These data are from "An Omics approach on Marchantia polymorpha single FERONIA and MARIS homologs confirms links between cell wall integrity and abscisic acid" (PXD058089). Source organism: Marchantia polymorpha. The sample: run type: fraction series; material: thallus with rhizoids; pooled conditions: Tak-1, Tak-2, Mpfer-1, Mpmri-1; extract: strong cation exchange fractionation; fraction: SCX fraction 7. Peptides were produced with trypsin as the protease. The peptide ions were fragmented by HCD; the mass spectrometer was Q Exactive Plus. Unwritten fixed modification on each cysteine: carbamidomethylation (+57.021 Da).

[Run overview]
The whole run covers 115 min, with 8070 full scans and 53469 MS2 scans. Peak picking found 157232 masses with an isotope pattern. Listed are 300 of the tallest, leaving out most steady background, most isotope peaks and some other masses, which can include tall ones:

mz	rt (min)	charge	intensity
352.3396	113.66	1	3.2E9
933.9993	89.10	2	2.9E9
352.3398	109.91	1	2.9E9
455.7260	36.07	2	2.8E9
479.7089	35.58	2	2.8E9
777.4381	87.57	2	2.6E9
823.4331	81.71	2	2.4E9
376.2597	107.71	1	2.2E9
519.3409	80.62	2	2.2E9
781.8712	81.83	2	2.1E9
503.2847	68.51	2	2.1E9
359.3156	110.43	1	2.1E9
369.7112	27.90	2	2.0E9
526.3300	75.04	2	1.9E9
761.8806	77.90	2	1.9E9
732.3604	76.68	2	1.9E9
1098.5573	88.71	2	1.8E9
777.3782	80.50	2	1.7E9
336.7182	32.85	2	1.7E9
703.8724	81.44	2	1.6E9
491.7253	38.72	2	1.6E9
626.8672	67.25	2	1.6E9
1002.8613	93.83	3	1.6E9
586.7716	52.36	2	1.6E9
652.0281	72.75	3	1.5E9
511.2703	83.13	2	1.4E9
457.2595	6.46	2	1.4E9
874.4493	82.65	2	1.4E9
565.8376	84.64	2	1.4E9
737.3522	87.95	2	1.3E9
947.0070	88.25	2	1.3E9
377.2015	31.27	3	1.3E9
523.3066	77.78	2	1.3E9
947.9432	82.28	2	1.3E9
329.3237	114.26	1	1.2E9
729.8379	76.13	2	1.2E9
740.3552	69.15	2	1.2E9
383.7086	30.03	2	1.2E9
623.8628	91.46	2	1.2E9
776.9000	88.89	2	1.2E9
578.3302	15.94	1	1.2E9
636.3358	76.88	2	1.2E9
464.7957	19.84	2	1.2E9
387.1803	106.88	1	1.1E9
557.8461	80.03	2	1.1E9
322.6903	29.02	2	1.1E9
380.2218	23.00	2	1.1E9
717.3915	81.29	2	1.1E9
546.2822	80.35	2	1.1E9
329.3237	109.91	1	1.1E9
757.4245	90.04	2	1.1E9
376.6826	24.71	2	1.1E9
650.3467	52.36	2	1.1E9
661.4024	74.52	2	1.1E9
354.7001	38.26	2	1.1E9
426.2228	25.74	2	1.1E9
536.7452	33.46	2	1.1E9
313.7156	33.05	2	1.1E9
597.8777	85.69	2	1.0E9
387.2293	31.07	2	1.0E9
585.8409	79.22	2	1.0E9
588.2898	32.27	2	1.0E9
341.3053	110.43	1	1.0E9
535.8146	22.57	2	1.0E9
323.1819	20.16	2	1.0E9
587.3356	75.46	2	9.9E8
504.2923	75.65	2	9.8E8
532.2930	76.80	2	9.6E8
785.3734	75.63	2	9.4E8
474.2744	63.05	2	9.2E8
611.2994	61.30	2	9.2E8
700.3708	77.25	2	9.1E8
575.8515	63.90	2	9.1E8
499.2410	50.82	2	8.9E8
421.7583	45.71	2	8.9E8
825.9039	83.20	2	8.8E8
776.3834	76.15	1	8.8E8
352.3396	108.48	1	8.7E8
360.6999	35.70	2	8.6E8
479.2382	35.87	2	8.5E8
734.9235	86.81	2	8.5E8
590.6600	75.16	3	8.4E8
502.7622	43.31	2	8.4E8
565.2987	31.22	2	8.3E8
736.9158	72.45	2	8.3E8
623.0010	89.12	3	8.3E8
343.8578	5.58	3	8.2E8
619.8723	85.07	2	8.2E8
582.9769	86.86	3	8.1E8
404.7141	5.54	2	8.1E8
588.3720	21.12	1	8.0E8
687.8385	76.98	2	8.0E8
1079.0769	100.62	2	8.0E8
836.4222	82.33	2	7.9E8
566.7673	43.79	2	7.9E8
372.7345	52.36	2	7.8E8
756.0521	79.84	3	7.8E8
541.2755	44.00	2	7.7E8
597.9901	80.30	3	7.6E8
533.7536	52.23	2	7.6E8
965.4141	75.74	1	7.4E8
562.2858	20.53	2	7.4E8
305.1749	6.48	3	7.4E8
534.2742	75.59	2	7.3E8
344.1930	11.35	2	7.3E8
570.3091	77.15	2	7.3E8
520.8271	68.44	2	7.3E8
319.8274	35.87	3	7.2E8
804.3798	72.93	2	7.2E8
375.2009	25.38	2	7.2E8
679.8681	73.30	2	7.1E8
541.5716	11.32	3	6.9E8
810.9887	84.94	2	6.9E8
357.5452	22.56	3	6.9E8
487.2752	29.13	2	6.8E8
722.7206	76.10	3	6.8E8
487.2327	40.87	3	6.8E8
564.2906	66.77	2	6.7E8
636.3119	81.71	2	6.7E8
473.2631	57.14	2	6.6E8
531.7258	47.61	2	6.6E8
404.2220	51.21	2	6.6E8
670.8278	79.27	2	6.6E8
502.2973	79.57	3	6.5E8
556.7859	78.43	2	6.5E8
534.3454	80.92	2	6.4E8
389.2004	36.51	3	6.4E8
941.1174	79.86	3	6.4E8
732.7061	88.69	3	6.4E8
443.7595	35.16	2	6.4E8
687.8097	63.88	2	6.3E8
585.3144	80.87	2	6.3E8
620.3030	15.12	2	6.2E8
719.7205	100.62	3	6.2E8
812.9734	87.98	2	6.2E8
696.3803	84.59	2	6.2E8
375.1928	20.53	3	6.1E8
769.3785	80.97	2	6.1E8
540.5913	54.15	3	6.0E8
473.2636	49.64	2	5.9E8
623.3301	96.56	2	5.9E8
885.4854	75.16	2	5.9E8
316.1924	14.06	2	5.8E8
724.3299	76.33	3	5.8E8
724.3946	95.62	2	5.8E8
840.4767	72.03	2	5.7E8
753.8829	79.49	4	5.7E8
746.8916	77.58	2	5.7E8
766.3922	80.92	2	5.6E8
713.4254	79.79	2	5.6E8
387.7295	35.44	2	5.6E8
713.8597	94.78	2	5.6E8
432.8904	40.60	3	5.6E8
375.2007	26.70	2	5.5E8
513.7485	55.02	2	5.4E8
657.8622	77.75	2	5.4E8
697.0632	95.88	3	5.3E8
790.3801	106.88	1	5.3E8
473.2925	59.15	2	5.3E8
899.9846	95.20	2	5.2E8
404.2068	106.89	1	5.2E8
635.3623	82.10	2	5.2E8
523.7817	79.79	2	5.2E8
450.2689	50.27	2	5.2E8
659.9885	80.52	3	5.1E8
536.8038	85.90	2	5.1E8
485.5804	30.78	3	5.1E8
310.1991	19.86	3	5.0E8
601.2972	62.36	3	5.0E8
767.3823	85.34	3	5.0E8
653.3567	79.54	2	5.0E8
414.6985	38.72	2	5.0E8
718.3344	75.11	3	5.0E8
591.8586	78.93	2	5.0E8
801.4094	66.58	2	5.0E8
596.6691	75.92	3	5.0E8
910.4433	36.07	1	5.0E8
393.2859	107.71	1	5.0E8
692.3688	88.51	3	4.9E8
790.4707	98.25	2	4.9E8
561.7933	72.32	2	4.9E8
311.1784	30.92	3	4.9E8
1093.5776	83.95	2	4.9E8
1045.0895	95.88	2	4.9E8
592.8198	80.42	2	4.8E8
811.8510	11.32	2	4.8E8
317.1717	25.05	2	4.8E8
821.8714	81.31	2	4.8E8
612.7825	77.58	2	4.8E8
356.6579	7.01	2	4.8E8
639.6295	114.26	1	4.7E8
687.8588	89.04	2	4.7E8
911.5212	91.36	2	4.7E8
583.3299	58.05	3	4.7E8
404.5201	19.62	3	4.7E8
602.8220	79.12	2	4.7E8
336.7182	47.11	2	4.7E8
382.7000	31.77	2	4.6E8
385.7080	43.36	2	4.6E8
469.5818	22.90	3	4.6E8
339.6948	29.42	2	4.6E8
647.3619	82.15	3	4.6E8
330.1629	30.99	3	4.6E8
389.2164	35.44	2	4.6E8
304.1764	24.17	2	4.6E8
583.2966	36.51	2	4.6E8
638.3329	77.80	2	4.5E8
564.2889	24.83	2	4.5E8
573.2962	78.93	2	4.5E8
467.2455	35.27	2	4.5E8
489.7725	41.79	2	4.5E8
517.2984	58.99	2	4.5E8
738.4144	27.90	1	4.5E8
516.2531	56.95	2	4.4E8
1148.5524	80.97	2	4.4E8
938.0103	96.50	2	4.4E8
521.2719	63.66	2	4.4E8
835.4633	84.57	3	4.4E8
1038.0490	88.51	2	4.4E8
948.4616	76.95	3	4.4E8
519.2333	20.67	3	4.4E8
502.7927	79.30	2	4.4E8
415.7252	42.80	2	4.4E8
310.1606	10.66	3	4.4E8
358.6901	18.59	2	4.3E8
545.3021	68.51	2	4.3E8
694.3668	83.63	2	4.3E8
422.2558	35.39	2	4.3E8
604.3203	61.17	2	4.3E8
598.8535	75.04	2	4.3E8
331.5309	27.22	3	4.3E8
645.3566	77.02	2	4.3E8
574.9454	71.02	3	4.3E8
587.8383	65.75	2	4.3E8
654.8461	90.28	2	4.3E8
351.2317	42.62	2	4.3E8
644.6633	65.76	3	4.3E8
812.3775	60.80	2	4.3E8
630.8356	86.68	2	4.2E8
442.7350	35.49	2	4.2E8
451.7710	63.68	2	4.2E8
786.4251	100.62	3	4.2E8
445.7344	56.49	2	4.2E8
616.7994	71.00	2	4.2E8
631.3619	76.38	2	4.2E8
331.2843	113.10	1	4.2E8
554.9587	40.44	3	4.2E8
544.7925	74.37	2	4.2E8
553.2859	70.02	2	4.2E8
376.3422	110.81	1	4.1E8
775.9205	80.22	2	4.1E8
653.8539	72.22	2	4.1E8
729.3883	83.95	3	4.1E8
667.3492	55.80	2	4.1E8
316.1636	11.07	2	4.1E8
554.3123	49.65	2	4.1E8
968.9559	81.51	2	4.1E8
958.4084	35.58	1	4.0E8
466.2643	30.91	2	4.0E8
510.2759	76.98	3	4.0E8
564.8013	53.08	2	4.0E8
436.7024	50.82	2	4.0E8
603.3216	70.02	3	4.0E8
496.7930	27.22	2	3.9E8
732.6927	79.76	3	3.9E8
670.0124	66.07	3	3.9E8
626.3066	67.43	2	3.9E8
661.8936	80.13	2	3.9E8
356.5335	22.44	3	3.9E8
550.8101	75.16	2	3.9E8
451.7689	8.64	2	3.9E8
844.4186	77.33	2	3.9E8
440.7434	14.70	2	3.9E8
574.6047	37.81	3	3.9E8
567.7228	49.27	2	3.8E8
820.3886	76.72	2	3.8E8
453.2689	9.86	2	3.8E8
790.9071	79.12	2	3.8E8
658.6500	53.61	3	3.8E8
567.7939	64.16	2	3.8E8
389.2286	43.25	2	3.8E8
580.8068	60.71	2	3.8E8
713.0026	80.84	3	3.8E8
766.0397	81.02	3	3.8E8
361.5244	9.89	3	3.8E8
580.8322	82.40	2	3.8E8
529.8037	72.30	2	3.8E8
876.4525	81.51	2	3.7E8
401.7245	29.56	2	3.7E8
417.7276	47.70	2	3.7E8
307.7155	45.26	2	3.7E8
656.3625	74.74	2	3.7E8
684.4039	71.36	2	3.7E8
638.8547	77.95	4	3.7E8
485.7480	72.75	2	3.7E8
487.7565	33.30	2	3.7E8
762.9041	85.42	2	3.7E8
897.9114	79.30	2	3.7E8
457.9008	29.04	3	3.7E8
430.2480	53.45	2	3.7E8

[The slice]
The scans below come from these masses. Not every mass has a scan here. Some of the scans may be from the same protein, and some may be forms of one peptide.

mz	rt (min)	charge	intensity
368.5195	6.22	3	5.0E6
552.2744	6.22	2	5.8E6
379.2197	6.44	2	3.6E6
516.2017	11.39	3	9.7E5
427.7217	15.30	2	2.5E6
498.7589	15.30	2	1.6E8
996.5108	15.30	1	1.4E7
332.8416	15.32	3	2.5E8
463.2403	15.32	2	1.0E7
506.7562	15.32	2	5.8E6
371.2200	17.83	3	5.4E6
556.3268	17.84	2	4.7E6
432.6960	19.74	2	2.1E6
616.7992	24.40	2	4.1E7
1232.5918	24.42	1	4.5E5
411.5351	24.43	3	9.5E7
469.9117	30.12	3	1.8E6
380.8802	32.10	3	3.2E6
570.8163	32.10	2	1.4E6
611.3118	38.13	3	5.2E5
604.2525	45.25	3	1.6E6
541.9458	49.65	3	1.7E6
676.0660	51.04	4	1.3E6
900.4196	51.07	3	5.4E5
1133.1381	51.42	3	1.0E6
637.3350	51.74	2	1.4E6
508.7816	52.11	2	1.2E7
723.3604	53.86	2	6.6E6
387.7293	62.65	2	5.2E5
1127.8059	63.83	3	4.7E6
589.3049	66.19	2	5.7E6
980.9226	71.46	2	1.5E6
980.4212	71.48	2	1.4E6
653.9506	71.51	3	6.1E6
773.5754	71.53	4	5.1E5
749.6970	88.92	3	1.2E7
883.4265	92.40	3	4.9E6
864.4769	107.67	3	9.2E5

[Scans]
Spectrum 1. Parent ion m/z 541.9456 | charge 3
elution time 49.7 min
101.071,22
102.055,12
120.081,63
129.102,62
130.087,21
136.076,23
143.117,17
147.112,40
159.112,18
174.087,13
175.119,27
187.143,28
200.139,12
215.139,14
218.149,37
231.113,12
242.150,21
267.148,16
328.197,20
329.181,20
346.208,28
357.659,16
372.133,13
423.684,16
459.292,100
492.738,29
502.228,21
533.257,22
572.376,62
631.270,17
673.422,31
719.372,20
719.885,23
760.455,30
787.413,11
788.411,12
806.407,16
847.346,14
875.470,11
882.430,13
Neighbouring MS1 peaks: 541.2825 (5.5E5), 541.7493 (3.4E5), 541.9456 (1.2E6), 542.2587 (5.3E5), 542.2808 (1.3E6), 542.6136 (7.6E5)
Ion assignments: {"147.112": "y1 +K", "218.149": "y2 +A", "346.208": "y3 +Q", "459.292": "y4 +L", "572.376": "y5 +I", "673.422": "y6 +T", "760.455": "y7 +S", "129.102": "y1-H2O", "130.087": "y1-NH3", "200.139": "y2-H2O", "328.197": "y3-H2O", "329.181": "y3-NH3", "502.228": "b4-NH3", "631.270": "b5-NH3", "847.346": "b7-NH3", "423.684": "b7-H2O²⁺", "101.071": "a1", "187.143": "internal-TI-CO", "215.139": "internal-TI", "242.150": "internal-LQ", "102.055": "immonium E", "120.081": "immonium F"}
Plausible peptides:
* QFKDETDSTILQAK - 99%

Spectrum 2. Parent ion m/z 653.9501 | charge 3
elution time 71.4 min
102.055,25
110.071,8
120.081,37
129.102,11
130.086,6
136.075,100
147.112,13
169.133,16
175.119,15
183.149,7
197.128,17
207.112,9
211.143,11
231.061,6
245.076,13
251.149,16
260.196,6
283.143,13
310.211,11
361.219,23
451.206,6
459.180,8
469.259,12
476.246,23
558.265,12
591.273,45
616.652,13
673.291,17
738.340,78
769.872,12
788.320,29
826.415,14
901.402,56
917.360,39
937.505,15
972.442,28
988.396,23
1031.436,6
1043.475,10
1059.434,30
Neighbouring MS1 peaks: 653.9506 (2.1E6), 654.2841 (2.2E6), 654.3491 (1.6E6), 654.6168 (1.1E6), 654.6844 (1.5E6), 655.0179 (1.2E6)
Ion assignments: {"175.119": "y1 +R", "361.219": "y3 +SV", "476.246": "y4 +D", "591.273": "y5 +D", "738.340": "y6 +F", "901.402": "y7 +Y", "451.206": "y7²⁺", "972.442": "y8 +A", "1043.475": "y9 +A", "251.149": "b2 +HL", "558.265": "b5 +SGY", "673.291": "b6 +D", "788.320": "b7 +D", "917.360": "b8 +E", "459.180": "b8²⁺", "988.396": "b9 +A", "1059.434": "b10 +A", "1031.436": "a10", "231.061": "internal-DD", "245.076": "internal-DE", "102.055": "immonium E", "110.071": "immonium H", "120.081": "immonium F", "136.075": "immonium Y"}
Plausible peptides:
* HLSGYDDEAAYFDDSVR - 99%

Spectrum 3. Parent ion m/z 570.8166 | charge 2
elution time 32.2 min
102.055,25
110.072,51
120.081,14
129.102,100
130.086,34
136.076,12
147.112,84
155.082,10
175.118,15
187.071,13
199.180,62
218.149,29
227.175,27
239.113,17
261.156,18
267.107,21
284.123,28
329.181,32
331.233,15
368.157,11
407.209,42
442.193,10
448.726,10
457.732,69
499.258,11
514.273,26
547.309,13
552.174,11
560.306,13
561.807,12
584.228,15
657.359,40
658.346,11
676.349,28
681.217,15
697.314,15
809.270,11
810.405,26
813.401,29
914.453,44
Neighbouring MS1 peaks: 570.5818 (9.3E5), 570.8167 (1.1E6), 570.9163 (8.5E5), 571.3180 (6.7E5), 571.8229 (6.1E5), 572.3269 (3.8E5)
Ion assignments: {"147.112": "y1 +K", "218.149": "y2 +A", "331.233": "y3 +I", "547.309": "y5 +TD", "676.349": "y6 +E", "813.401": "y7 +H", "407.209": "y7²⁺", "914.453": "y8 +T", "457.732": "y8²⁺", "514.273": "y9²⁺ +L", "227.175": "b2 +LL", "810.405": "b7", "129.102": "y1-H2O", "130.086": "y1-NH3", "448.726": "y8-H2O²⁺", "199.180": "a2", "561.807": "parent-H2O²⁺", "239.113": "internal-TH", "267.107": "internal-HE", "368.157": "internal-THE", "102.055": "immonium E", "110.072": "immonium H"}
Plausible peptides:
* LLTHETDIAK - 99%

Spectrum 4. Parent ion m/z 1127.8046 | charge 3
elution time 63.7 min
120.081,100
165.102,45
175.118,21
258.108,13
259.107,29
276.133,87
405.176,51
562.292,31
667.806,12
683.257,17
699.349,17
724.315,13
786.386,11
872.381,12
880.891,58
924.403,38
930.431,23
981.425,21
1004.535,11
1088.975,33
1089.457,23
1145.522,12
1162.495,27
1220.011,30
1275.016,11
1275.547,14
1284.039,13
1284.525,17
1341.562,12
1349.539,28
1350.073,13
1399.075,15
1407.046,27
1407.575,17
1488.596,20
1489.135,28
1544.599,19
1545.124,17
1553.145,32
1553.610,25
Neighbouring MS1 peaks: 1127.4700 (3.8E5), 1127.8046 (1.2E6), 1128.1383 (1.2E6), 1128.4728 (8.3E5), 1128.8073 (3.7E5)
Ion assignments: {"175.118": "y1 +R", "562.292": "y6", "699.349": "y7 +H", "786.386": "y8 +S", "930.431": "y10 +GS", "1145.522": "y12 +SQ", "724.315": "y15²⁺ +NST", "880.891": "y18²⁺ +PSE", "924.403": "y19²⁺ +S", "981.425": "y20²⁺ +N", "1088.975": "y22²⁺ +SQ", "1162.495": "y23²⁺ +F", "1220.011": "y24²⁺ +D", "1284.039": "y25²⁺ +Q", "1488.596": "y28²⁺ +YDM", "1553.145": "y29²⁺ +E", "276.133": "b2 +FQ", "405.176": "b3 +E", "683.257": "b5 +YD", "872.381": "y18-NH3²⁺", "1275.016": "y25-H2O²⁺", "1275.547": "y25-NH3²⁺", "1544.599": "y29-NH3²⁺", "259.107": "b2-NH3", "1545.124": "b29-H2O²⁺", "258.108": "internal-QE", "120.081": "immonium F"}
Plausible peptides:
* FQEYDMQDFSQNSPSENSTSQGSSHGGSSVR as its M+1 isotope - 95%

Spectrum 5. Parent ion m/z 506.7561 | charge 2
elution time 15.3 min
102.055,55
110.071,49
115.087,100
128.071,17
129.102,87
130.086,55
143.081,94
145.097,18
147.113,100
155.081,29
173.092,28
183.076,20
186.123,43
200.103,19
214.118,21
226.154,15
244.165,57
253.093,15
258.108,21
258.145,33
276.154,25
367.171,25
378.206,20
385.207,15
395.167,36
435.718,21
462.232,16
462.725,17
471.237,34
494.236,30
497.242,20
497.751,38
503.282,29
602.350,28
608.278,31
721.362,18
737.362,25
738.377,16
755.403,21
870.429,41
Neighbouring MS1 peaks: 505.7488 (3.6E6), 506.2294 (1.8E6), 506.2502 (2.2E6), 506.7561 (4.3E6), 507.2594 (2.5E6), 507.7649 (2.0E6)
Ion assignments: {"147.113": "y1 +K", "276.154": "y2 +E", "503.282": "y4 +NL", "602.350": "y5 +V", "755.403": "y6 +H(ox)", "378.206": "y6²⁺", "870.429": "y7 +D", "435.718": "y7²⁺", "471.237": "y8²⁺ +A", "143.081": "b2 +AA", "258.108": "b3 +D", "737.362": "b7", "129.102": "y1-H2O", "130.086": "y1-NH3", "258.145": "y2-H2O", "738.377": "y6-NH3", "462.232": "y8-H2O²⁺", "462.725": "y8-NH3²⁺", "115.087": "a2", "497.751": "parent-H2O²⁺", "186.123": "internal-VN-CO", "214.118": "internal-VN", "367.171": "internal-H(ox)VN", "102.055": "immonium E", "110.071": "immonium H"}
Plausible peptides:
* AADH(ox)VNLEK - 65%

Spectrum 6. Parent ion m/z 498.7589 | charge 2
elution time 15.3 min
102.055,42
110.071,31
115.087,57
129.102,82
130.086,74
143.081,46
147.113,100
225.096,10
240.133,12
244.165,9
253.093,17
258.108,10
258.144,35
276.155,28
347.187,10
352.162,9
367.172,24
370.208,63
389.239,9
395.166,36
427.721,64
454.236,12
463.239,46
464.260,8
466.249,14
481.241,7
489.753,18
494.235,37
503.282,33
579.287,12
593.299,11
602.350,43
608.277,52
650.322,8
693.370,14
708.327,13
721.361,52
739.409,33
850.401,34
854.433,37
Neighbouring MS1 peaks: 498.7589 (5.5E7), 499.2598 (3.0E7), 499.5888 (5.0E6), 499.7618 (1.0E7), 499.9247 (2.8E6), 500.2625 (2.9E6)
Ion assignments: {"147.113": "y1 +K", "276.155": "y2 +E", "389.239": "y3 +L", "503.282": "y4 +N", "602.350": "y5 +V", "739.409": "y6 +H", "370.208": "y6²⁺", "854.433": "y7 +D", "427.721": "y7²⁺", "463.239": "y8²⁺ +A", "143.081": "b2 +AA", "258.108": "b3 +D", "395.166": "b4 +H", "494.235": "b5 +V", "608.277": "b6 +N", "721.361": "b7 +L", "850.401": "b8 +E", "129.102": "y1-H2O", "130.086": "y1-NH3", "258.144": "y2-H2O", "454.236": "y8-H2O²⁺", "115.087": "a2", "367.172": "a4", "693.370": "a7", "489.753": "parent-H2O²⁺", "225.096": "internal-DH-CO", "253.093": "internal-DH", "352.162": "internal-DHV", "464.260": "internal-HVNL", "102.055": "immonium E", "110.071": "immonium H"}
Plausible peptides:
* AADHVNLEK - 99%

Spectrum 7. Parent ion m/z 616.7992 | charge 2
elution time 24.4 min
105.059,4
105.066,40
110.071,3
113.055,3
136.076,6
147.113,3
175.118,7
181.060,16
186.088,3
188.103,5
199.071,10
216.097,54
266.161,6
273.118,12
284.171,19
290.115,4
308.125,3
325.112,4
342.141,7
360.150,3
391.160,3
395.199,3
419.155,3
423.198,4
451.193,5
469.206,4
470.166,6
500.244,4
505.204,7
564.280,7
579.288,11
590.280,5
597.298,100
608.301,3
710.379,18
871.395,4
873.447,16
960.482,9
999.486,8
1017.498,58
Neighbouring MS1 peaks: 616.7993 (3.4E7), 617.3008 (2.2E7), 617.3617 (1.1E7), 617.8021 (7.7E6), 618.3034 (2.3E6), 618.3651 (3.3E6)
Ion assignments: {"147.113": "y1 +K", "284.171": "y2 +H", "500.244": "y4 +SE", "597.298": "y5 +P", "710.379": "y6 +I", "873.447": "y7 +Y", "960.482": "y8 +S", "1017.498": "y9 +G", "216.097": "b2 +SQ", "273.118": "b3 +G", "360.150": "b4 +S", "266.161": "y2-H2O", "395.199": "y3-H2O", "579.288": "y5-H2O", "999.486": "y9-H2O", "564.280": "y10-H2O²⁺", "199.071": "b2-NH3", "342.141": "b4-H2O", "505.204": "b5-H2O", "188.103": "a2", "186.088": "internal-QG", "290.115": "internal-GSY-H2O", "308.125": "internal-GSY", "451.193": "internal-PSEH", "110.071": "immonium H", "136.076": "immonium Y"}
Plausible peptides:
* SQGSYIPSEHK - 99%

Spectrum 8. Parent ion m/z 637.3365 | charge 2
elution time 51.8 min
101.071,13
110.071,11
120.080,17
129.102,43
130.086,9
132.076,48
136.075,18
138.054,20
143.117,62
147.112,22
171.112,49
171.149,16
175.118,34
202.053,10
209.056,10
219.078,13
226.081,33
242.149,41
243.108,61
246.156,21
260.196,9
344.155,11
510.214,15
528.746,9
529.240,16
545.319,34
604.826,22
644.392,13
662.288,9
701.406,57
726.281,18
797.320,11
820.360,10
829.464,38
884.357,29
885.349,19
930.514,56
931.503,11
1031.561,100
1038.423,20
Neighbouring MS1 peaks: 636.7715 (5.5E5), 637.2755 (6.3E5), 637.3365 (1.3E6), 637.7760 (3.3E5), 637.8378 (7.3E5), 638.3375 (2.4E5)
Ion assignments: {"175.118": "y1 +R", "246.156": "y2 +A", "545.319": "y4 +WI", "644.392": "y5 +V", "701.406": "y6 +G", "829.464": "y7 +Q", "930.514": "y8 +T", "1031.561": "y9 +T", "243.108": "b2 +NQ", "344.155": "b3 +T", "226.081": "b2-NH3", "101.071": "immonium Q"}
Plausible peptides:
* NQTTQGVWIAR - 99%

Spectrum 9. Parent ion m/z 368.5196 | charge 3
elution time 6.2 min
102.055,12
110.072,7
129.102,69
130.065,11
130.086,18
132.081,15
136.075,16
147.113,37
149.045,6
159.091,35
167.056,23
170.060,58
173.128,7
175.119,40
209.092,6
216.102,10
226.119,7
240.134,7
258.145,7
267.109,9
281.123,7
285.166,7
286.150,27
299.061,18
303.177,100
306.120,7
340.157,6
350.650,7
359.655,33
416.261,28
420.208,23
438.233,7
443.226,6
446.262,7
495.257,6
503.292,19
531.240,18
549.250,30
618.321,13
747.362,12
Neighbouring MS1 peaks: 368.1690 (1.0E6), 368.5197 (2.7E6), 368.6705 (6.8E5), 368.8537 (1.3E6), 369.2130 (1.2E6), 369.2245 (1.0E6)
Ion assignments: {"175.119": "y1 +R", "303.177": "y2 +Q", "416.261": "y3 +L", "503.292": "y4 +S", "618.321": "y5 +D", "747.362": "y6 +E", "438.233": "y7²⁺ +K", "495.257": "y8²⁺ +N", "285.166": "y2-H2O", "286.150": "y2-NH3", "340.157": "b3-NH3", "102.055": "immonium E"}
Plausible peptides:
* NNKEDSLQR - 99%

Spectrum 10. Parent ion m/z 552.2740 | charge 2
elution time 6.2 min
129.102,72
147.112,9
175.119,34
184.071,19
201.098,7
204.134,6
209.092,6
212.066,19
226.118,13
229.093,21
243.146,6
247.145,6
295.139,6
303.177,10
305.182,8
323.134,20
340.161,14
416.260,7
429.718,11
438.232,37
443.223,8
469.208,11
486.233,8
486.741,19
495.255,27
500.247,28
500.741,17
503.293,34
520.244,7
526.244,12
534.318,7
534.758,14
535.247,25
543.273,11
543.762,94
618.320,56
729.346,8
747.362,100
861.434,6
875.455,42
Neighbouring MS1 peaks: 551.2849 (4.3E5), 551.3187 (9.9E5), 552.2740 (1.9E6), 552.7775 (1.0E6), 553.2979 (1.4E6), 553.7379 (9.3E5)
The same neutral mass as scan 9, at another charge and at about the same time. Recurring here: scan 9's y1, y2, y3, y4, y5, y6, y7²⁺ and y8²⁺.
Ion assignments: {"175.119": "y1 +R", "303.177": "y2 +Q", "416.260": "y3 +L", "503.293": "y4 +S", "618.320": "y5 +D", "747.362": "y6 +E", "875.455": "y7 +K", "438.232": "y7²⁺", "495.255": "y8²⁺ +N", "229.093": "b2 +NN", "486.233": "b4 +KE", "243.146": "y4-H2O²⁺", "729.346": "y6-H2O", "429.718": "y7-NH3²⁺", "486.741": "y8-NH3²⁺", "212.066": "b2-NH3", "340.161": "b3-NH3", "469.208": "b4-NH3", "201.098": "a2", "543.273": "parent-H2O²⁺", "543.762": "parent-NH3²⁺"}
Plausible peptides:
* NNKEDSLQR - 99%

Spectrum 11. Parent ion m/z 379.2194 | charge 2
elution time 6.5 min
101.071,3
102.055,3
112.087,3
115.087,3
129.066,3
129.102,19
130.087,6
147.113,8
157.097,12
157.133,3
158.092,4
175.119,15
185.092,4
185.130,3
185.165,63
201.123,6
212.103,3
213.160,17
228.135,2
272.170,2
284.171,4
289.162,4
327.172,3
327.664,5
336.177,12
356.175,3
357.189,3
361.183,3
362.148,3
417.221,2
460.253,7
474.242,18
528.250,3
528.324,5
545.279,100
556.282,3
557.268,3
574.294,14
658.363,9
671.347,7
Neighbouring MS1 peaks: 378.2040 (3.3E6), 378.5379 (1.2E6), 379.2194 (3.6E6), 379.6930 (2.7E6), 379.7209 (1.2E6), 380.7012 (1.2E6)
Ion assignments: {"175.119": "y1 +R", "289.162": "y3 +GG", "417.221": "y4 +Q", "474.242": "y5 +G", "545.279": "y6 +A", "658.363": "y7 +I", "213.160": "b2 +VI", "158.092": "y1-NH3", "528.250": "y6-NH3", "185.165": "a2", "129.066": "internal-AG", "157.133": "internal-IA-CO", "185.130": "internal-IA", "101.071": "immonium Q", "112.087": "immonium R-NH3"}
Plausible peptides:
* VIAGQGGR - 99%

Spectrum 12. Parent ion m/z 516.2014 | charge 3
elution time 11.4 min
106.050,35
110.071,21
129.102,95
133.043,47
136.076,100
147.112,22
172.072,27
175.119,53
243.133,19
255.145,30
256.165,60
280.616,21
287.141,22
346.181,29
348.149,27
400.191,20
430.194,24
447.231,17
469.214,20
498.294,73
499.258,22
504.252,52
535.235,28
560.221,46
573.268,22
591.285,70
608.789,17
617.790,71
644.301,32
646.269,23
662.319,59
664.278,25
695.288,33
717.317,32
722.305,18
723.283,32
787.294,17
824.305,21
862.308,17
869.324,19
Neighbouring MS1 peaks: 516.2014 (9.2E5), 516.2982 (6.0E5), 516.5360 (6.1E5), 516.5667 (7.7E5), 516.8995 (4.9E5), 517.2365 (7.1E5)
Ion assignments: {"106.050": "y1 +S", "535.235": "y5", "664.278": "y6 +E", "824.305": "y7 +C", "400.191": "b4", "560.221": "b5 +C", "280.616": "b5²⁺", "723.283": "b6 +Y", "646.269": "y6-H2O", "695.288": "a6", "430.194": "internal-EGKD", "133.043": "immonium C(cam)", "136.076": "immonium Y"}
Plausible peptides:
* GRGECYCEGKDES - 99%

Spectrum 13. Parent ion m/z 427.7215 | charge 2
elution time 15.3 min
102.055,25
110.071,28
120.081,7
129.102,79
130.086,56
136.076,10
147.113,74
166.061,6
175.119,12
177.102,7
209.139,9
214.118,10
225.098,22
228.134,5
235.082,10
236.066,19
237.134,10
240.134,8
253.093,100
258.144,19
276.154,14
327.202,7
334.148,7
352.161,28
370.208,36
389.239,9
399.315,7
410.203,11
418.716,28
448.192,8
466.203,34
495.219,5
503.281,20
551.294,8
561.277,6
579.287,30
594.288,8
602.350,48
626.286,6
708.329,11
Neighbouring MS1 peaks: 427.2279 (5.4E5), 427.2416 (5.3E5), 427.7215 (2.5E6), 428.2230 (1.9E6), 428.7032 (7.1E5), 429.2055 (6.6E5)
Against scan 6, this peptide measures about 142.07 Da lighter. The two peak together, so the shorter may have broken off the longer in the ion source. Recurring here: that scan's y1, y2, y3, y4, y5 and y6²⁺. Shifted by that mass: that scan's b4 to 253.093 (b2 here), b5 to 352.161 (b3 here), b6 to 466.203 (b4 here), b7 to 579.287 (b5 here), b8 to 708.329 (b6 here).
Ion assignments: {"147.113": "y1 +K", "276.154": "y2 +E", "389.239": "y3 +L", "503.281": "y4 +N", "602.350": "y5 +V", "370.208": "y6²⁺ +H", "253.093": "b2 +DH", "352.161": "b3 +V", "466.203": "b4 +N", "579.287": "b5 +L", "708.329": "b6 +E", "129.102": "y1-H2O", "130.086": "y1-NH3", "258.144": "y2-H2O", "235.082": "b2-H2O", "334.148": "b3-H2O", "448.192": "b4-H2O", "561.277": "b5-H2O", "225.098": "a2", "551.294": "a5", "418.716": "parent-H2O²⁺", "209.139": "internal-HV-CO", "214.118": "internal-VN", "228.134": "internal-NL", "237.134": "internal-HV", "327.202": "internal-VNL", "102.055": "immonium E", "110.071": "immonium H"}
Plausible peptides:
* DHVNLEK - 99%

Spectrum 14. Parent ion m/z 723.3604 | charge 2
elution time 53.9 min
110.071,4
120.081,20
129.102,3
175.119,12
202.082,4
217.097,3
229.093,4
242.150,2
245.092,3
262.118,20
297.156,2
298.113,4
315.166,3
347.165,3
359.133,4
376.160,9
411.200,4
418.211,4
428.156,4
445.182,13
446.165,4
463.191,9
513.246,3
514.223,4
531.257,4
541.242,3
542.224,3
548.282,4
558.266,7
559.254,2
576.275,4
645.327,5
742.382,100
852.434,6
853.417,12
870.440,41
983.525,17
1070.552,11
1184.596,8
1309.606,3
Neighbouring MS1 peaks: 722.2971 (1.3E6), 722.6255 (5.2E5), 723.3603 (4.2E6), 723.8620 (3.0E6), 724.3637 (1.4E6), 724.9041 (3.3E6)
Ion assignments: {"175.119": "y1 +R", "347.165": "y3 +GD", "645.327": "y7", "742.382": "y8 +P", "870.440": "y9 +Q", "983.525": "y10 +I", "1070.552": "y11 +S", "1184.596": "y12 +N", "262.118": "b2 +FN", "376.160": "b3 +N", "463.191": "b4 +S", "576.275": "b5 +I", "852.434": "y9-H2O", "853.417": "y9-NH3", "245.092": "b2-NH3", "359.133": "b3-NH3", "445.182": "b4-H2O", "446.165": "b4-NH3", "558.266": "b5-H2O", "559.254": "b5-NH3", "548.282": "a5", "202.082": "internal-NS", "229.093": "internal-NN", "242.150": "internal-IQ", "297.156": "internal-NSI-H2O", "315.166": "internal-NSI", "120.081": "immonium F"}
Plausible peptides:
* FNNSIQPGGLAGDR - 99%

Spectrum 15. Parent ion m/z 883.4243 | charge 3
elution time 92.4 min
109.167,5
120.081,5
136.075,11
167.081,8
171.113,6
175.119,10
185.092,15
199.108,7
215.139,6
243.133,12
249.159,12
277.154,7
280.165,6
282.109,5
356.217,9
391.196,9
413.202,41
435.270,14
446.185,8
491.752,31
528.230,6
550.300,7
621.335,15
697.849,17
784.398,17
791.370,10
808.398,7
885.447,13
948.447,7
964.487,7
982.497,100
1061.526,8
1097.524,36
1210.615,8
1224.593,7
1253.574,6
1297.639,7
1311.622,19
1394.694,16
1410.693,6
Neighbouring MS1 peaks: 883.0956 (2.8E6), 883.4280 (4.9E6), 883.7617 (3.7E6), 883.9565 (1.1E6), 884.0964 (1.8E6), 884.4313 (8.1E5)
Ion assignments: {"175.119": "y1 +R", "435.270": "y3 +FL", "550.300": "y4 +D", "621.335": "y5 +A", "784.398": "y6 +Y", "885.447": "y7 +T", "982.497": "y8 +P", "491.752": "y8²⁺", "1097.524": "y9 +D", "1210.615": "y10 +L", "1297.639": "y11 +S", "1394.694": "y12 +P", "697.849": "y12²⁺", "277.154": "b2 +LY", "391.196": "b3 +N", "808.398": "b7", "1253.574": "b12", "964.487": "y8-H2O", "791.370": "b7-NH3", "948.447": "b9-H2O", "249.159": "a2", "167.081": "internal-PS-H2O", "171.113": "internal-PT-CO", "185.092": "internal-PS", "199.108": "internal-PT", "413.202": "internal-DPSL", "120.081": "immonium F", "136.075": "immonium Y"}
Plausible peptides:
* LYNFNGVTGATDPSLDPTYADFLR as its M+1 isotope - 90%
* LYNFN(deam)GVTGATDPSLDPTYADFLR - 10%

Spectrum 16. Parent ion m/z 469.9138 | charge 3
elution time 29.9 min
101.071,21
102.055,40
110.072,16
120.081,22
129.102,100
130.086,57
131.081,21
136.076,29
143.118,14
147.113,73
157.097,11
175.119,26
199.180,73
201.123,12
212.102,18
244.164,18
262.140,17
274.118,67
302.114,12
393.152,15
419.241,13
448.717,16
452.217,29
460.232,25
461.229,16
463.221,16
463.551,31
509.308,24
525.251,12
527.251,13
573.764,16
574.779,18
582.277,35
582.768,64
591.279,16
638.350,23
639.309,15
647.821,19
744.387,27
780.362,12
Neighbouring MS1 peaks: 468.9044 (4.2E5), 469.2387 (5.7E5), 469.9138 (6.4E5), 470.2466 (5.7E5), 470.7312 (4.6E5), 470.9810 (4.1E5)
Ion assignments: {"147.113": "y1 +K", "262.140": "y2 +D", "744.387": "y7", "527.251": "y10²⁺ +DGH", "591.279": "y11²⁺ +Q", "647.821": "y12²⁺ +I", "129.102": "y1-H2O", "130.086": "y1-NH3", "461.229": "y9-NH3²⁺", "582.277": "y11-H2O²⁺", "582.768": "y11-NH3²⁺", "639.309": "y12-NH3²⁺", "199.180": "a2", "101.071": "immonium Q", "110.072": "immonium H"}
Plausible peptides:
* IIQDGHGPQSLDK - 99%

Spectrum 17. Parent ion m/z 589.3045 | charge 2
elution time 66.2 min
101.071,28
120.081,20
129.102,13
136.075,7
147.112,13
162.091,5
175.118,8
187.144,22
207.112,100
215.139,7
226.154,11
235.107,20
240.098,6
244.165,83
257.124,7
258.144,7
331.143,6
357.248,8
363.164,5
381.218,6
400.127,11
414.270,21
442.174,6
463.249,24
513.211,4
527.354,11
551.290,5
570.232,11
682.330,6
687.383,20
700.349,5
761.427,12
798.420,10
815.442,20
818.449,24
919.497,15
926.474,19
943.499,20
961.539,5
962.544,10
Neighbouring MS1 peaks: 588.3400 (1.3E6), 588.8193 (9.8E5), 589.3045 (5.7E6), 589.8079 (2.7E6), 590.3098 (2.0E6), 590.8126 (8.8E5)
Ion assignments: {"147.112": "y1 +K", "244.165": "y2 +P", "357.248": "y3 +L", "414.270": "y4 +G", "527.354": "y5 +L", "687.383": "y6 +C", "815.442": "y7 +Q", "943.499": "y8 +Q", "235.107": "b2 +SF", "363.164": "b3 +Q", "129.102": "y1-H2O", "226.154": "y2-H2O", "798.420": "y7-NH3", "926.474": "y8-NH3", "207.112": "a2", "257.124": "internal-QQ", "331.143": "internal-CLG", "101.071": "immonium Q", "120.081": "immonium F"}
Plausible peptides:
* SFQQCLGLPK - 99%

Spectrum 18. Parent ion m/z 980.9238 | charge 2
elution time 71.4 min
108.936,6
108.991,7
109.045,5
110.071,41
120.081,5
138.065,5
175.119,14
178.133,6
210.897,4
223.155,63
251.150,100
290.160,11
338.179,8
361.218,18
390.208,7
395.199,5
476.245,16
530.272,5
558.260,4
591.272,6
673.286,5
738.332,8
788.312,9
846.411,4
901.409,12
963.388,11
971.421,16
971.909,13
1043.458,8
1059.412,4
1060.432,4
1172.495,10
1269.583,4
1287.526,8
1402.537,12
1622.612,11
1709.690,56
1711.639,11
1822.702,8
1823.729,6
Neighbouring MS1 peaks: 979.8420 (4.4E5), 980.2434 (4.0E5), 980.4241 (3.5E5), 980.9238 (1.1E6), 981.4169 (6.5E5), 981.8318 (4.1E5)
Ion assignments: {"175.119": "y1 +R", "361.218": "y3 +SV", "476.245": "y4 +D", "591.272": "y5 +D", "738.332": "y6 +F", "901.409": "y7 +Y", "1043.458": "y9 +AA", "1172.495": "y10 +E", "1287.526": "y11 +D", "1709.690": "y15", "251.150": "b2 +HL", "338.179": "b3 +S", "395.199": "b4 +G", "558.260": "b5 +Y", "673.286": "b6 +D", "788.312": "b7 +D", "1059.412": "b10 +EAA", "223.155": "a2", "530.272": "a5", "971.421": "parent-H2O²⁺", "971.909": "parent-NH3²⁺", "110.071": "immonium H", "120.081": "immonium F"}
Plausible peptides:
* HLSGYDDEAAYFDDSVR as its M+1 isotope - 99%

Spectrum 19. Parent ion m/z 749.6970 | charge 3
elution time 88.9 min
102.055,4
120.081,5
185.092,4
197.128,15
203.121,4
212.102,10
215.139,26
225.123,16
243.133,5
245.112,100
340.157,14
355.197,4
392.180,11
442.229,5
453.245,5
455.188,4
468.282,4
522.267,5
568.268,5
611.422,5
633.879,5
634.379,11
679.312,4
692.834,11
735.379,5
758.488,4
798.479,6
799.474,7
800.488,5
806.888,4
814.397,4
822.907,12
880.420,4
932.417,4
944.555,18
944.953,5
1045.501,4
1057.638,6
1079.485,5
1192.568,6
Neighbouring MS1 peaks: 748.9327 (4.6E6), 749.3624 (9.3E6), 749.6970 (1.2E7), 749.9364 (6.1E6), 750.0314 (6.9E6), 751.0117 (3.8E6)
Ion assignments: {"245.112": "y2 +PE", "392.180": "y3 +F", "944.953": "y16²⁺", "243.133": "b2 +EL", "225.123": "b2-H2O", "679.312": "b6-H2O", "102.055": "a1", "215.139": "a2", "212.102": "internal-PN", "453.245": "internal-PNQI", "455.188": "internal-DPNQ", "120.081": "immonium F"}
Plausible peptides:
* ELDPNQILSNDHIDHLFPE as its M+1 isotope - 60%

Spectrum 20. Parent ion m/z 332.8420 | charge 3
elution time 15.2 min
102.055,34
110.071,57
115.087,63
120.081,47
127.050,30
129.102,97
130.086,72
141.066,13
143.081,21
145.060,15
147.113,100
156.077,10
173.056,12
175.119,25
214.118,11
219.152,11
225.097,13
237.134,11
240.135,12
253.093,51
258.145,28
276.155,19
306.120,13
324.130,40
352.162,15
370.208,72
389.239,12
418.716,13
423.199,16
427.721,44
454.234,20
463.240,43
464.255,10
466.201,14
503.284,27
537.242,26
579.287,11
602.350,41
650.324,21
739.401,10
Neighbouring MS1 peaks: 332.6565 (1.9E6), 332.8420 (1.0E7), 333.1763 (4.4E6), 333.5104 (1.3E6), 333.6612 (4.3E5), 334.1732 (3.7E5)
Same neutral mass as scan 6, in a different charge state and at about the same time. Recurring here: scan 6's y1, y2, y3, y4, y5, y6²⁺, y7²⁺ and y8²⁺.
Ion assignments: {"147.113": "y1 +K", "276.155": "y2 +E", "389.239": "y3 +L", "503.284": "y4 +N", "602.350": "y5 +V", "370.208": "y6²⁺ +H", "427.721": "y7²⁺ +D", "463.240": "y8²⁺ +A", "143.081": "b2 +AA", "129.102": "y1-H2O", "130.086": "y1-NH3", "258.145": "y2-H2O", "418.716": "y7-H2O²⁺", "454.234": "y8-H2O²⁺", "115.087": "a2", "214.118": "internal-VN", "225.097": "internal-DH-CO", "237.134": "internal-HV", "253.093": "internal-DH", "324.130": "internal-ADH", "352.162": "internal-DHV", "423.199": "internal-ADHV", "466.201": "internal-DHVN", "102.055": "immonium E", "110.071": "immonium H"}
Plausible peptides:
* AADHVNLEK - 99%

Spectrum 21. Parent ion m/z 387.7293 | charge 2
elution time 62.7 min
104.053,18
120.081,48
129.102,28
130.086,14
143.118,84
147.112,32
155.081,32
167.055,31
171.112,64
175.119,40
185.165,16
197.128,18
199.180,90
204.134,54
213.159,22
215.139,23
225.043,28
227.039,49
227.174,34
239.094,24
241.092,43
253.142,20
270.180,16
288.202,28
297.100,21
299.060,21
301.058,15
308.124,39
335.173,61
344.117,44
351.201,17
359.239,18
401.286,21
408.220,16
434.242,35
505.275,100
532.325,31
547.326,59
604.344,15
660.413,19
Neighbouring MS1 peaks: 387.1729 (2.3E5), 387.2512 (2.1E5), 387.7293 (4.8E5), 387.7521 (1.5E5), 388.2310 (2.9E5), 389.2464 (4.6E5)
Ion assignments: {"147.112": "y1 +K", "204.134": "y2 +G", "351.201": "y3 +F", "408.220": "y4 +G", "505.275": "y5 +P", "253.142": "y5²⁺", "604.344": "y6 +V", "171.112": "b2 +GL", "270.180": "b3 +V", "129.102": "y1-H2O", "130.086": "y1-NH3", "143.118": "a2", "120.081": "immonium F"}
Plausible peptides:
* GLVPGFGK - 99%
Further peaks fit a co-eluting peptide: LLIVMGK [z=2] - b2 227.174, y3 335.173, y4 434.242, y5 547.326, y6 660.413

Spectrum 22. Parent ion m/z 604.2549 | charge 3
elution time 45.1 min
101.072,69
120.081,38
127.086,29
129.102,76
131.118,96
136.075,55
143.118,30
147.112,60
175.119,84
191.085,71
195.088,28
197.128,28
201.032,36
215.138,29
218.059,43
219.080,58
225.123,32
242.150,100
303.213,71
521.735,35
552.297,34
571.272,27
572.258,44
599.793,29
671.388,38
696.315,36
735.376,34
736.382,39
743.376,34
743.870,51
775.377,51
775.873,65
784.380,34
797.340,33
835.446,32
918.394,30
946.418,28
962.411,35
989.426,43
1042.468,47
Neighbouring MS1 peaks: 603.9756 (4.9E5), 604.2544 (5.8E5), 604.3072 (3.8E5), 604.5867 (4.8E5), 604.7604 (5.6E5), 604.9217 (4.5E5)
Ion assignments: {"147.112": "y1 +K", "1042.468": "y9", "521.735": "y9²⁺", "571.272": "y10²⁺ +V", "696.315": "y12²⁺ +SY", "797.340": "y14²⁺ +SD", "218.059": "b2 +GC", "129.102": "y1-H2O", "101.072": "immonium Q", "136.075": "immonium Y"}
Plausible peptides:
* GCSDSYVSQAHWDNGK - 90%

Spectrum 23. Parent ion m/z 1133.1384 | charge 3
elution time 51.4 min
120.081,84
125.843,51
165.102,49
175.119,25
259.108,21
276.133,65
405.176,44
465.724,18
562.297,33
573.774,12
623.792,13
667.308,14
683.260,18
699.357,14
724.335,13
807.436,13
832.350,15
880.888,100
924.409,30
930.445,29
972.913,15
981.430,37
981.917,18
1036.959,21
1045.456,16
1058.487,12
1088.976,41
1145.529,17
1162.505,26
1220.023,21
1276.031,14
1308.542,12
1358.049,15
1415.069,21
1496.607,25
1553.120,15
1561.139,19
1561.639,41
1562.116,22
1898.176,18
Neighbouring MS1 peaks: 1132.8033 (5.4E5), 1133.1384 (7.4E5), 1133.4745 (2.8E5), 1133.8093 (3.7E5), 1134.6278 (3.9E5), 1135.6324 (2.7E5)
Ion assignments: {"175.119": "y1 +R", "562.297": "y6", "699.357": "y7 +H", "930.445": "y10 +GSS", "465.724": "y10²⁺", "1058.487": "y11 +Q", "1145.529": "y12 +S", "623.792": "y13²⁺ +T", "667.308": "y14²⁺ +S", "724.335": "y15²⁺ +N", "880.888": "y18²⁺ +PSE", "924.409": "y19²⁺ +S", "981.430": "y20²⁺ +N", "1045.456": "y21²⁺ +Q", "1088.976": "y22²⁺ +S", "1162.505": "y23²⁺ +F", "1220.023": "y24²⁺ +D", "1415.069": "y27²⁺ +DM(ox)Q", "1496.607": "y28²⁺ +Y", "1561.139": "y29²⁺ +E", "276.133": "b2 +FQ", "405.176": "b3 +E", "683.260": "b5 +YD", "1562.116": "b29²⁺", "972.913": "y20-NH3²⁺", "1036.959": "y21-NH3²⁺", "259.108": "b2-NH3", "1553.120": "b29-H2O²⁺", "120.081": "immonium F", "1561.639": "y29²⁺ M+1"}
Plausible peptides:
* FQEYDM(ox)QDFSQNSPSENSTSQGSSHGGSSVR as its M+1 isotope - 99%

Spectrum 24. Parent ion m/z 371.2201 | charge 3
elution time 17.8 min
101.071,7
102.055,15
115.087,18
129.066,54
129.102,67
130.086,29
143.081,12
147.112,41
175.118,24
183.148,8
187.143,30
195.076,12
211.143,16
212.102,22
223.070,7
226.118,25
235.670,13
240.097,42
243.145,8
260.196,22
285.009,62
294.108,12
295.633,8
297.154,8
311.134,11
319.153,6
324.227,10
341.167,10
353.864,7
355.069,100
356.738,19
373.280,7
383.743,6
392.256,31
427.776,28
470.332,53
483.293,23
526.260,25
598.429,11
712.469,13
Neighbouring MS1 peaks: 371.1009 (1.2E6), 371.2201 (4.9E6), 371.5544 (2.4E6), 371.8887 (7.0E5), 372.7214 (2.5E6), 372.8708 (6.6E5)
Ion assignments: {"147.112": "y1 +K", "260.196": "y2 +L", "373.280": "y3 +L", "187.143": "y3²⁺", "470.332": "y4 +P", "235.670": "y4²⁺", "598.429": "y5 +K", "712.469": "y6 +N", "356.738": "y6²⁺", "392.256": "y7²⁺ +A", "427.776": "y8²⁺ +A", "129.102": "y1-H2O", "130.086": "y1-NH3", "383.743": "y7-NH3²⁺", "483.293": "y9-NH3²⁺", "240.097": "b2-H2O", "311.134": "b3-H2O", "102.055": "a1", "115.087": "internal-AA-CO", "143.081": "internal-AA", "183.148": "internal-PL-CO", "211.143": "internal-PL", "243.145": "internal-NK", "324.227": "internal-PLL", "101.071": "immonium Q"}
Plausible peptides:
* EQAANKPLLK - 99%

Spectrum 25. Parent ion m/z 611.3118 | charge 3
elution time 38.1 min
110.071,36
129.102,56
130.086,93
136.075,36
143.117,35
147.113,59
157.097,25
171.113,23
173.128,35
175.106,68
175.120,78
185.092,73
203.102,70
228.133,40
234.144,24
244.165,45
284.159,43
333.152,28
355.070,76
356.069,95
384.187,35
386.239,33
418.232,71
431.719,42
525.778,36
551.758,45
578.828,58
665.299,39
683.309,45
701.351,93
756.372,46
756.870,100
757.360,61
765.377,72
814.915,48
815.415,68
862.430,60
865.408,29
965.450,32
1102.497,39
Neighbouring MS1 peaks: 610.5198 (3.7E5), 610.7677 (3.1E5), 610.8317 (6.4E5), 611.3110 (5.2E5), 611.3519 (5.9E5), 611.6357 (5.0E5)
Ion assignments: {"147.113": "y1 +K", "234.144": "y2 +S", "418.232": "y4 +PS", "965.450": "y10", "551.758": "y11²⁺ +H", "701.351": "y14²⁺ +SVI", "765.377": "y15²⁺ +Q", "814.915": "y16²⁺ +V", "203.102": "b2 +TT", "129.102": "y1-H2O", "130.086": "y1-NH3", "756.372": "y15-H2O²⁺", "756.870": "y15-NH3²⁺", "185.092": "b2-H2O", "284.159": "b3-H2O", "175.106": "a2", "228.133": "internal-VQ", "110.071": "immonium H", "815.415": "y16²⁺ M+1"}
Plausible peptides:
* TTVQSVIHTNSSSAPSSK as its M+1 isotope - 90%

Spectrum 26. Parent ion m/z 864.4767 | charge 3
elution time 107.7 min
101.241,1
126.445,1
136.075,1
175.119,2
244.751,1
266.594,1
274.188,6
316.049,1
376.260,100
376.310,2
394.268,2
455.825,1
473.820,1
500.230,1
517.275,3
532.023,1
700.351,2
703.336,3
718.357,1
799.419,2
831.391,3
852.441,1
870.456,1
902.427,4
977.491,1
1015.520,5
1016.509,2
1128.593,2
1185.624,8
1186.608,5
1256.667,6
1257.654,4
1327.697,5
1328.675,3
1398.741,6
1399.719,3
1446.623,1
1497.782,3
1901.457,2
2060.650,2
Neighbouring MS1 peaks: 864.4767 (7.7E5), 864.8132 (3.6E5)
Ion assignments: none
Plausible peptides: unknown

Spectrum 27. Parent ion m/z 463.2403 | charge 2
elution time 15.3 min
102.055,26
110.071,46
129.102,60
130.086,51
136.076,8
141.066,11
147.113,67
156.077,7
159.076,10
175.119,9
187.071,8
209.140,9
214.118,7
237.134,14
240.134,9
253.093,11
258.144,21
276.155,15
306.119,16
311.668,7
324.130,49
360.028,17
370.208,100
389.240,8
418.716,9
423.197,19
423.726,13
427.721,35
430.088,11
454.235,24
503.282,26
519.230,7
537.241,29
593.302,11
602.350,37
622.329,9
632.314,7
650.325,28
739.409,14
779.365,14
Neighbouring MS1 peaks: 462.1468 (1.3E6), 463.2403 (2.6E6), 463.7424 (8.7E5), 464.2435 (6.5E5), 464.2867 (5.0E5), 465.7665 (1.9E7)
Relative to scan 6, the neutral mass is about 71.04 Da lighter. The two peak together, so the shorter may have broken off the longer in the ion source. Recurring here: that scan's y1, y2, y3, y4, y5, y6, y6²⁺ and y7²⁺. Moved by the same mass: that scan's b3 to 187.071 (b2 here), b4 to 324.130 (b3 here), b5 to 423.197 (b4 here), b6 to 537.241 (b5 here), b7 to 650.325 (b6 here).
Ion assignments: {"147.113": "y1 +K", "276.155": "y2 +E", "389.240": "y3 +L", "503.282": "y4 +N", "602.350": "y5 +V", "739.409": "y6 +H", "370.208": "y6²⁺", "427.721": "y7²⁺ +D", "187.071": "b2 +AD", "324.130": "b3 +H", "423.197": "b4 +V", "537.241": "b5 +N", "650.325": "b6 +L", "779.365": "b7 +E", "129.102": "y1-H2O", "130.086": "y1-NH3", "258.144": "y2-H2O", "418.716": "y7-H2O²⁺", "306.119": "b3-H2O", "519.230": "b5-H2O", "632.314": "b6-H2O", "159.076": "a2", "622.329": "a6", "454.235": "parent-H2O²⁺", "209.140": "internal-HV-CO", "214.118": "internal-VN", "237.134": "internal-HV", "253.093": "internal-DH", "102.055": "immonium E", "110.071": "immonium H"}
Plausible peptides:
* ADHVNLEK - 99%

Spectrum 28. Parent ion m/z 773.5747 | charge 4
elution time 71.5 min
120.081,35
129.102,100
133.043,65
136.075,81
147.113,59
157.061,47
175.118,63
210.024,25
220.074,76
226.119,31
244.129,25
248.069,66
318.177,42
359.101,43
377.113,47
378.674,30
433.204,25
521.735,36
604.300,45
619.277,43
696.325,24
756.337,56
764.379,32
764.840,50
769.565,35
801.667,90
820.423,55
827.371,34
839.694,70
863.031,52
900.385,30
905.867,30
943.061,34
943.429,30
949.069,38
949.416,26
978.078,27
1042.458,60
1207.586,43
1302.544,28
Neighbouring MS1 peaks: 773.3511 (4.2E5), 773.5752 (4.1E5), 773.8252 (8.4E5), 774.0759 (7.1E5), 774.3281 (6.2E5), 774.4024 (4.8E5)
Compared with scan 22, the neutral mass is about 1280.53 Da heavier. Shared peaks include scan 22's y1, y9, y9²⁺ and y12²⁺.
Ion assignments: {"147.113": "y1 +K", "318.177": "y3 +NG", "433.204": "y4 +D", "619.277": "y5 +W", "756.337": "y6 +H", "378.674": "y6²⁺", "827.371": "y7 +A", "1042.458": "y9 +SQ", "521.735": "y9²⁺", "696.325": "y12²⁺ +SYV", "905.867": "y16²⁺", "801.667": "y21³⁺", "863.031": "y23³⁺ +AL", "248.069": "b2 +CS", "377.113": "b3 +E", "129.102": "y1-H2O", "359.101": "b3-H2O", "133.043": "a1", "220.074": "a2", "244.129": "internal-DK", "120.081": "immonium F", "136.075": "immonium Y"}
Plausible peptides:
* CSEQALSDFDKGCSDSYVSQAHWDNGK - 99%

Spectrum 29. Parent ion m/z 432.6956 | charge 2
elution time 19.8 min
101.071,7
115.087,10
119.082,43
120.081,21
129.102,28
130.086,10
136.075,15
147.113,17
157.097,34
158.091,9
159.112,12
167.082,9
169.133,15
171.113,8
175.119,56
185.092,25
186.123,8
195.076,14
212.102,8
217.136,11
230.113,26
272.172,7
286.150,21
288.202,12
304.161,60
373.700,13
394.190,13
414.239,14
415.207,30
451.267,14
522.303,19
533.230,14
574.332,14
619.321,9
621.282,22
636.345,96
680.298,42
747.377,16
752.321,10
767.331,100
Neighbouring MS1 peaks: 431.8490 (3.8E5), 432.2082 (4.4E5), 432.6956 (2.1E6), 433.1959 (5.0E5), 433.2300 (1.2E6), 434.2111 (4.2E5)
Ion assignments: {"175.119": "y1 +R", "304.161": "y2 +E", "533.230": "y4 +ND", "680.298": "y5 +F", "767.331": "y6 +S", "185.092": "b2 +PS", "158.091": "y1-NH3", "286.150": "y2-H2O", "167.082": "b2-H2O", "157.097": "a2", "120.081": "immonium F"}
Plausible peptides:
* PSFNDER - 99%

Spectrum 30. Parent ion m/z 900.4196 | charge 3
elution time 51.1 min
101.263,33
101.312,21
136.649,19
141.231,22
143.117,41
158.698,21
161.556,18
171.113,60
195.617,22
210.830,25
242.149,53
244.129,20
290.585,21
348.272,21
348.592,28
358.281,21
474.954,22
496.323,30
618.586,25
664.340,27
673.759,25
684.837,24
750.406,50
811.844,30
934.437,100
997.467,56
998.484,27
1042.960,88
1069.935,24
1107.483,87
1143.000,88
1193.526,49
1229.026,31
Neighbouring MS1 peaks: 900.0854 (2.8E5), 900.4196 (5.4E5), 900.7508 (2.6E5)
Ion assignments: {"496.323": "y4", "934.437": "y17²⁺", "1042.960": "y19²⁺ +GC", "1107.483": "y20²⁺ +E", "1143.000": "y21²⁺ +A", "1193.526": "y22²⁺ +T", "171.113": "b2 +GI", "242.149": "b3 +A", "143.117": "a2", "244.129": "internal-AAT"}
Plausible peptides:
* GIAATAEGCPSGAVSNREDDEDHLVK as its M+1 isotope - 90%

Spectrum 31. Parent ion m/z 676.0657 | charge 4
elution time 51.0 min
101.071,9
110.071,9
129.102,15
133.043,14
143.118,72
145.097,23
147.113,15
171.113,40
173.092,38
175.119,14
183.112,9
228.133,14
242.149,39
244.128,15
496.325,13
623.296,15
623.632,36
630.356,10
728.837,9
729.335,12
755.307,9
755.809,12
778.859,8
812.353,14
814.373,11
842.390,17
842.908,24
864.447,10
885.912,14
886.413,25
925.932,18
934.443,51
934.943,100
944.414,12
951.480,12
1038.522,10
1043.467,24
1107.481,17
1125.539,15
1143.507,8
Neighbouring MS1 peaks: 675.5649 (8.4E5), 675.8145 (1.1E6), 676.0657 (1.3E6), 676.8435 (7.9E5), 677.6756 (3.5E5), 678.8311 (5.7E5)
Ion assignments: {"147.113": "y1 +K", "496.325": "y4 +HLV", "728.837": "y12²⁺", "842.390": "y15²⁺ +GAV", "885.912": "y16²⁺ +S", "934.443": "y17²⁺ +P", "623.296": "y17³⁺", "1107.481": "y20²⁺ +EGC", "171.113": "b2 +GI", "242.149": "b3 +A", "1143.507": "b13", "129.102": "y1-H2O", "925.932": "y17-NH3²⁺", "143.118": "a2", "145.097": "internal-AT-CO", "173.092": "internal-AT", "228.133": "internal-GAV", "244.128": "internal-AAT", "110.071": "immonium H", "133.043": "immonium C(cam)", "623.632": "y17³⁺ M+1", "729.335": "y12²⁺ M+1", "886.413": "y16²⁺ M+1", "934.943": "y17²⁺ M+1"}
Plausible peptides:
* GIAATAEGCPSGAVSNREDDEDHLVK as its M+3 isotope - 85%
* GIAATAEGCPSGAVSN(deam)REDDEDHLVK as its M+2 isotope - 5%

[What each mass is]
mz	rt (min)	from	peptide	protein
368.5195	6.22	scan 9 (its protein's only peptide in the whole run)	NNKEDSLQR	Uncharacterized protein (A0A176VWN3) (rests on one peptide)
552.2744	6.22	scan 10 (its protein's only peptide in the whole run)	NNKEDSLQR	Uncharacterized protein (A0A176VWN3) (rests on one peptide)
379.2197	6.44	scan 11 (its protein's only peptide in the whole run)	VIAGQGGR	Uncharacterized protein (A0A176WMN7) (rests on one peptide)
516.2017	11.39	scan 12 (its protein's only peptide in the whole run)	GRGECYCEGKDES	Uncharacterized protein (A0A176WHE8) (rests on one peptide)
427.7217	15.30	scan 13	DHVNLEK	Ribosomal protein L13 (A0A176WFI2)
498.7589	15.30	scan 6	AADHVNLEK	Ribosomal protein L13 (A0A176WFI2)
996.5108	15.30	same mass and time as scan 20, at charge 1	AADHVNLEK	Ribosomal protein L13 (A0A176WFI2)
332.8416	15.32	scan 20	AADHVNLEK	Ribosomal protein L13 (A0A176WFI2)
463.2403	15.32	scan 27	ADHVNLEK	Ribosomal protein L13 (A0A176WFI2)
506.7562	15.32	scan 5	AADH(ox)VNLEK (uncertain)	Ribosomal protein L13 (A0A176WFI2), if the peptide is right
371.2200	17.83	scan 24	EQAANKPLLK	Protein ROOT HAIR DEFECTIVE 3 homolog (A0AAF6AQ49)
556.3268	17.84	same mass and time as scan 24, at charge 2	EQAANKPLLK	Protein ROOT HAIR DEFECTIVE 3 homolog (A0AAF6AQ49)
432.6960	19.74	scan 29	PSFNDER	Protein ROOT HAIR DEFECTIVE 3 homolog (A0AAF6AQ49)
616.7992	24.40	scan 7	SQGSYIPSEHK	Ribosomal protein L13 (A0A176WFI2)
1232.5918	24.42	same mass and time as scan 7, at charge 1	SQGSYIPSEHK	Ribosomal protein L13 (A0A176WFI2)
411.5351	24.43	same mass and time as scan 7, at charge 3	SQGSYIPSEHK	Ribosomal protein L13 (A0A176WFI2)
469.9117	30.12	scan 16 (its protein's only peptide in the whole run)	IIQDGHGPQSLDK	Transglycosylase SLT domain-containing protein (A0A176WTP7) (rests on one peptide)
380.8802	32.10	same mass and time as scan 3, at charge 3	LLTHETDIAK	Protein ROOT HAIR DEFECTIVE 3 homolog (A0AAF6AQ49)
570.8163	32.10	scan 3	LLTHETDIAK	Protein ROOT HAIR DEFECTIVE 3 homolog (A0AAF6AQ49)
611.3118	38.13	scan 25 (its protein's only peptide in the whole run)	TTVQSVIHTNSSSAPSSK as its M+1 isotope	RAVE complex protein Rav1 C-terminal domain-containing protein (A0AAF6ASL9) (rests on one peptide)
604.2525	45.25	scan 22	GCSDSYVSQAHWDNGK	Protein ROOT HAIR DEFECTIVE 3 homolog (A0AAF6AQ49)
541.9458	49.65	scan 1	QFKDETDSTILQAK	a variant or close relative of Protein ROOT HAIR DEFECTIVE 3 homolog (A0AAF6AQ49)
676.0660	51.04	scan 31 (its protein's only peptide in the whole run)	GIAATAEGCPSGAVSNREDDEDHLVK as its M+3 isotope	RAVE complex protein Rav1 C-terminal domain-containing protein (A0AAF6ASL9) (rests on one peptide)
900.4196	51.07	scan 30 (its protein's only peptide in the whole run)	GIAATAEGCPSGAVSNREDDEDHLVK as its M+1 isotope	RAVE complex protein Rav1 C-terminal domain-containing protein (A0AAF6ASL9) (rests on one peptide)
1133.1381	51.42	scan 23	FQEYDM(ox)QDFSQNSPSENSTSQGSSHGGSSVR as its M+1 isotope	Protein ROOT HAIR DEFECTIVE 3 homolog (A0AAF6AQ49)
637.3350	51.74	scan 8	NQTTQGVWIAR	a variant or close relative of Protein ROOT HAIR DEFECTIVE 3 homolog (A0AAF6AQ49)
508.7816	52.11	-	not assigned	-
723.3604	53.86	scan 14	FNNSIQPGGLAGDR	Protein ROOT HAIR DEFECTIVE 3 homolog (A0AAF6AQ49)
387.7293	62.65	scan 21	GLVPGFGK	Protein ROOT HAIR DEFECTIVE 3 homolog (A0AAF6AQ49)
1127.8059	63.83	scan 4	FQEYDMQDFSQNSPSENSTSQGSSHGGSSVR as its M+1 isotope	Protein ROOT HAIR DEFECTIVE 3 homolog (A0AAF6AQ49)
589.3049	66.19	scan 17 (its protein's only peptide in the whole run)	SFQQCLGLPK	Cytochrome b561 and DOMON domain-containing protein (A0A176W9U2) (rests on one peptide)
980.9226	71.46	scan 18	HLSGYDDEAAYFDDSVR as its M+1 isotope	Protein ROOT HAIR DEFECTIVE 3 homolog (A0AAF6AQ49)
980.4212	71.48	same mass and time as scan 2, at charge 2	HLSGYDDEAAYFDDSVR	Protein ROOT HAIR DEFECTIVE 3 homolog (A0AAF6AQ49)
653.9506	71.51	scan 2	HLSGYDDEAAYFDDSVR	Protein ROOT HAIR DEFECTIVE 3 homolog (A0AAF6AQ49)
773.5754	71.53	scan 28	CSEQALSDFDKGCSDSYVSQAHWDNGK	Protein ROOT HAIR DEFECTIVE 3 homolog (A0AAF6AQ49)
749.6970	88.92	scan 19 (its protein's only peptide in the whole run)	ELDPNQILSNDHIDHLFPE as its M+1 isotope (uncertain)	FAD-binding PCMH-type domain-containing protein (A0A176W2R4), if the peptide is right (rests on one peptide)
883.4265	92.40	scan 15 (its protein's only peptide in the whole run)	LYNFNGVTGATDPSLDPTYADFLR as its M+1 isotope	Peroxidase (A0AAF6B008) (rests on one peptide)
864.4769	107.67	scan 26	not assigned	-

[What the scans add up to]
- Scans 1, 2, 3, 4, 8, 14, 18, 21, 22, 23, 24, 28 and 29: 11 peptides of Protein ROOT HAIR DEFECTIVE 3 homolog (Mp_1g14480, A0AAF6AQ49) or of its close relatives.
- Scans 6, 7, 13, 20 and 27: 4 peptides of Ribosomal protein L13 (AXG93_2834s1080, A0A176WFI2). These scans cover residues 46-56 and 78-86 of its 235 residues. Scan 5 may belong here too.
- Scans 25, 30 and 31: 2 peptides of RAVE complex protein Rav1 C-terminal domain-containing protein (Mp_1g21310, A0AAF6ASL9). These scans cover residues 198-223 and 2017-2034 of its 2366 residues.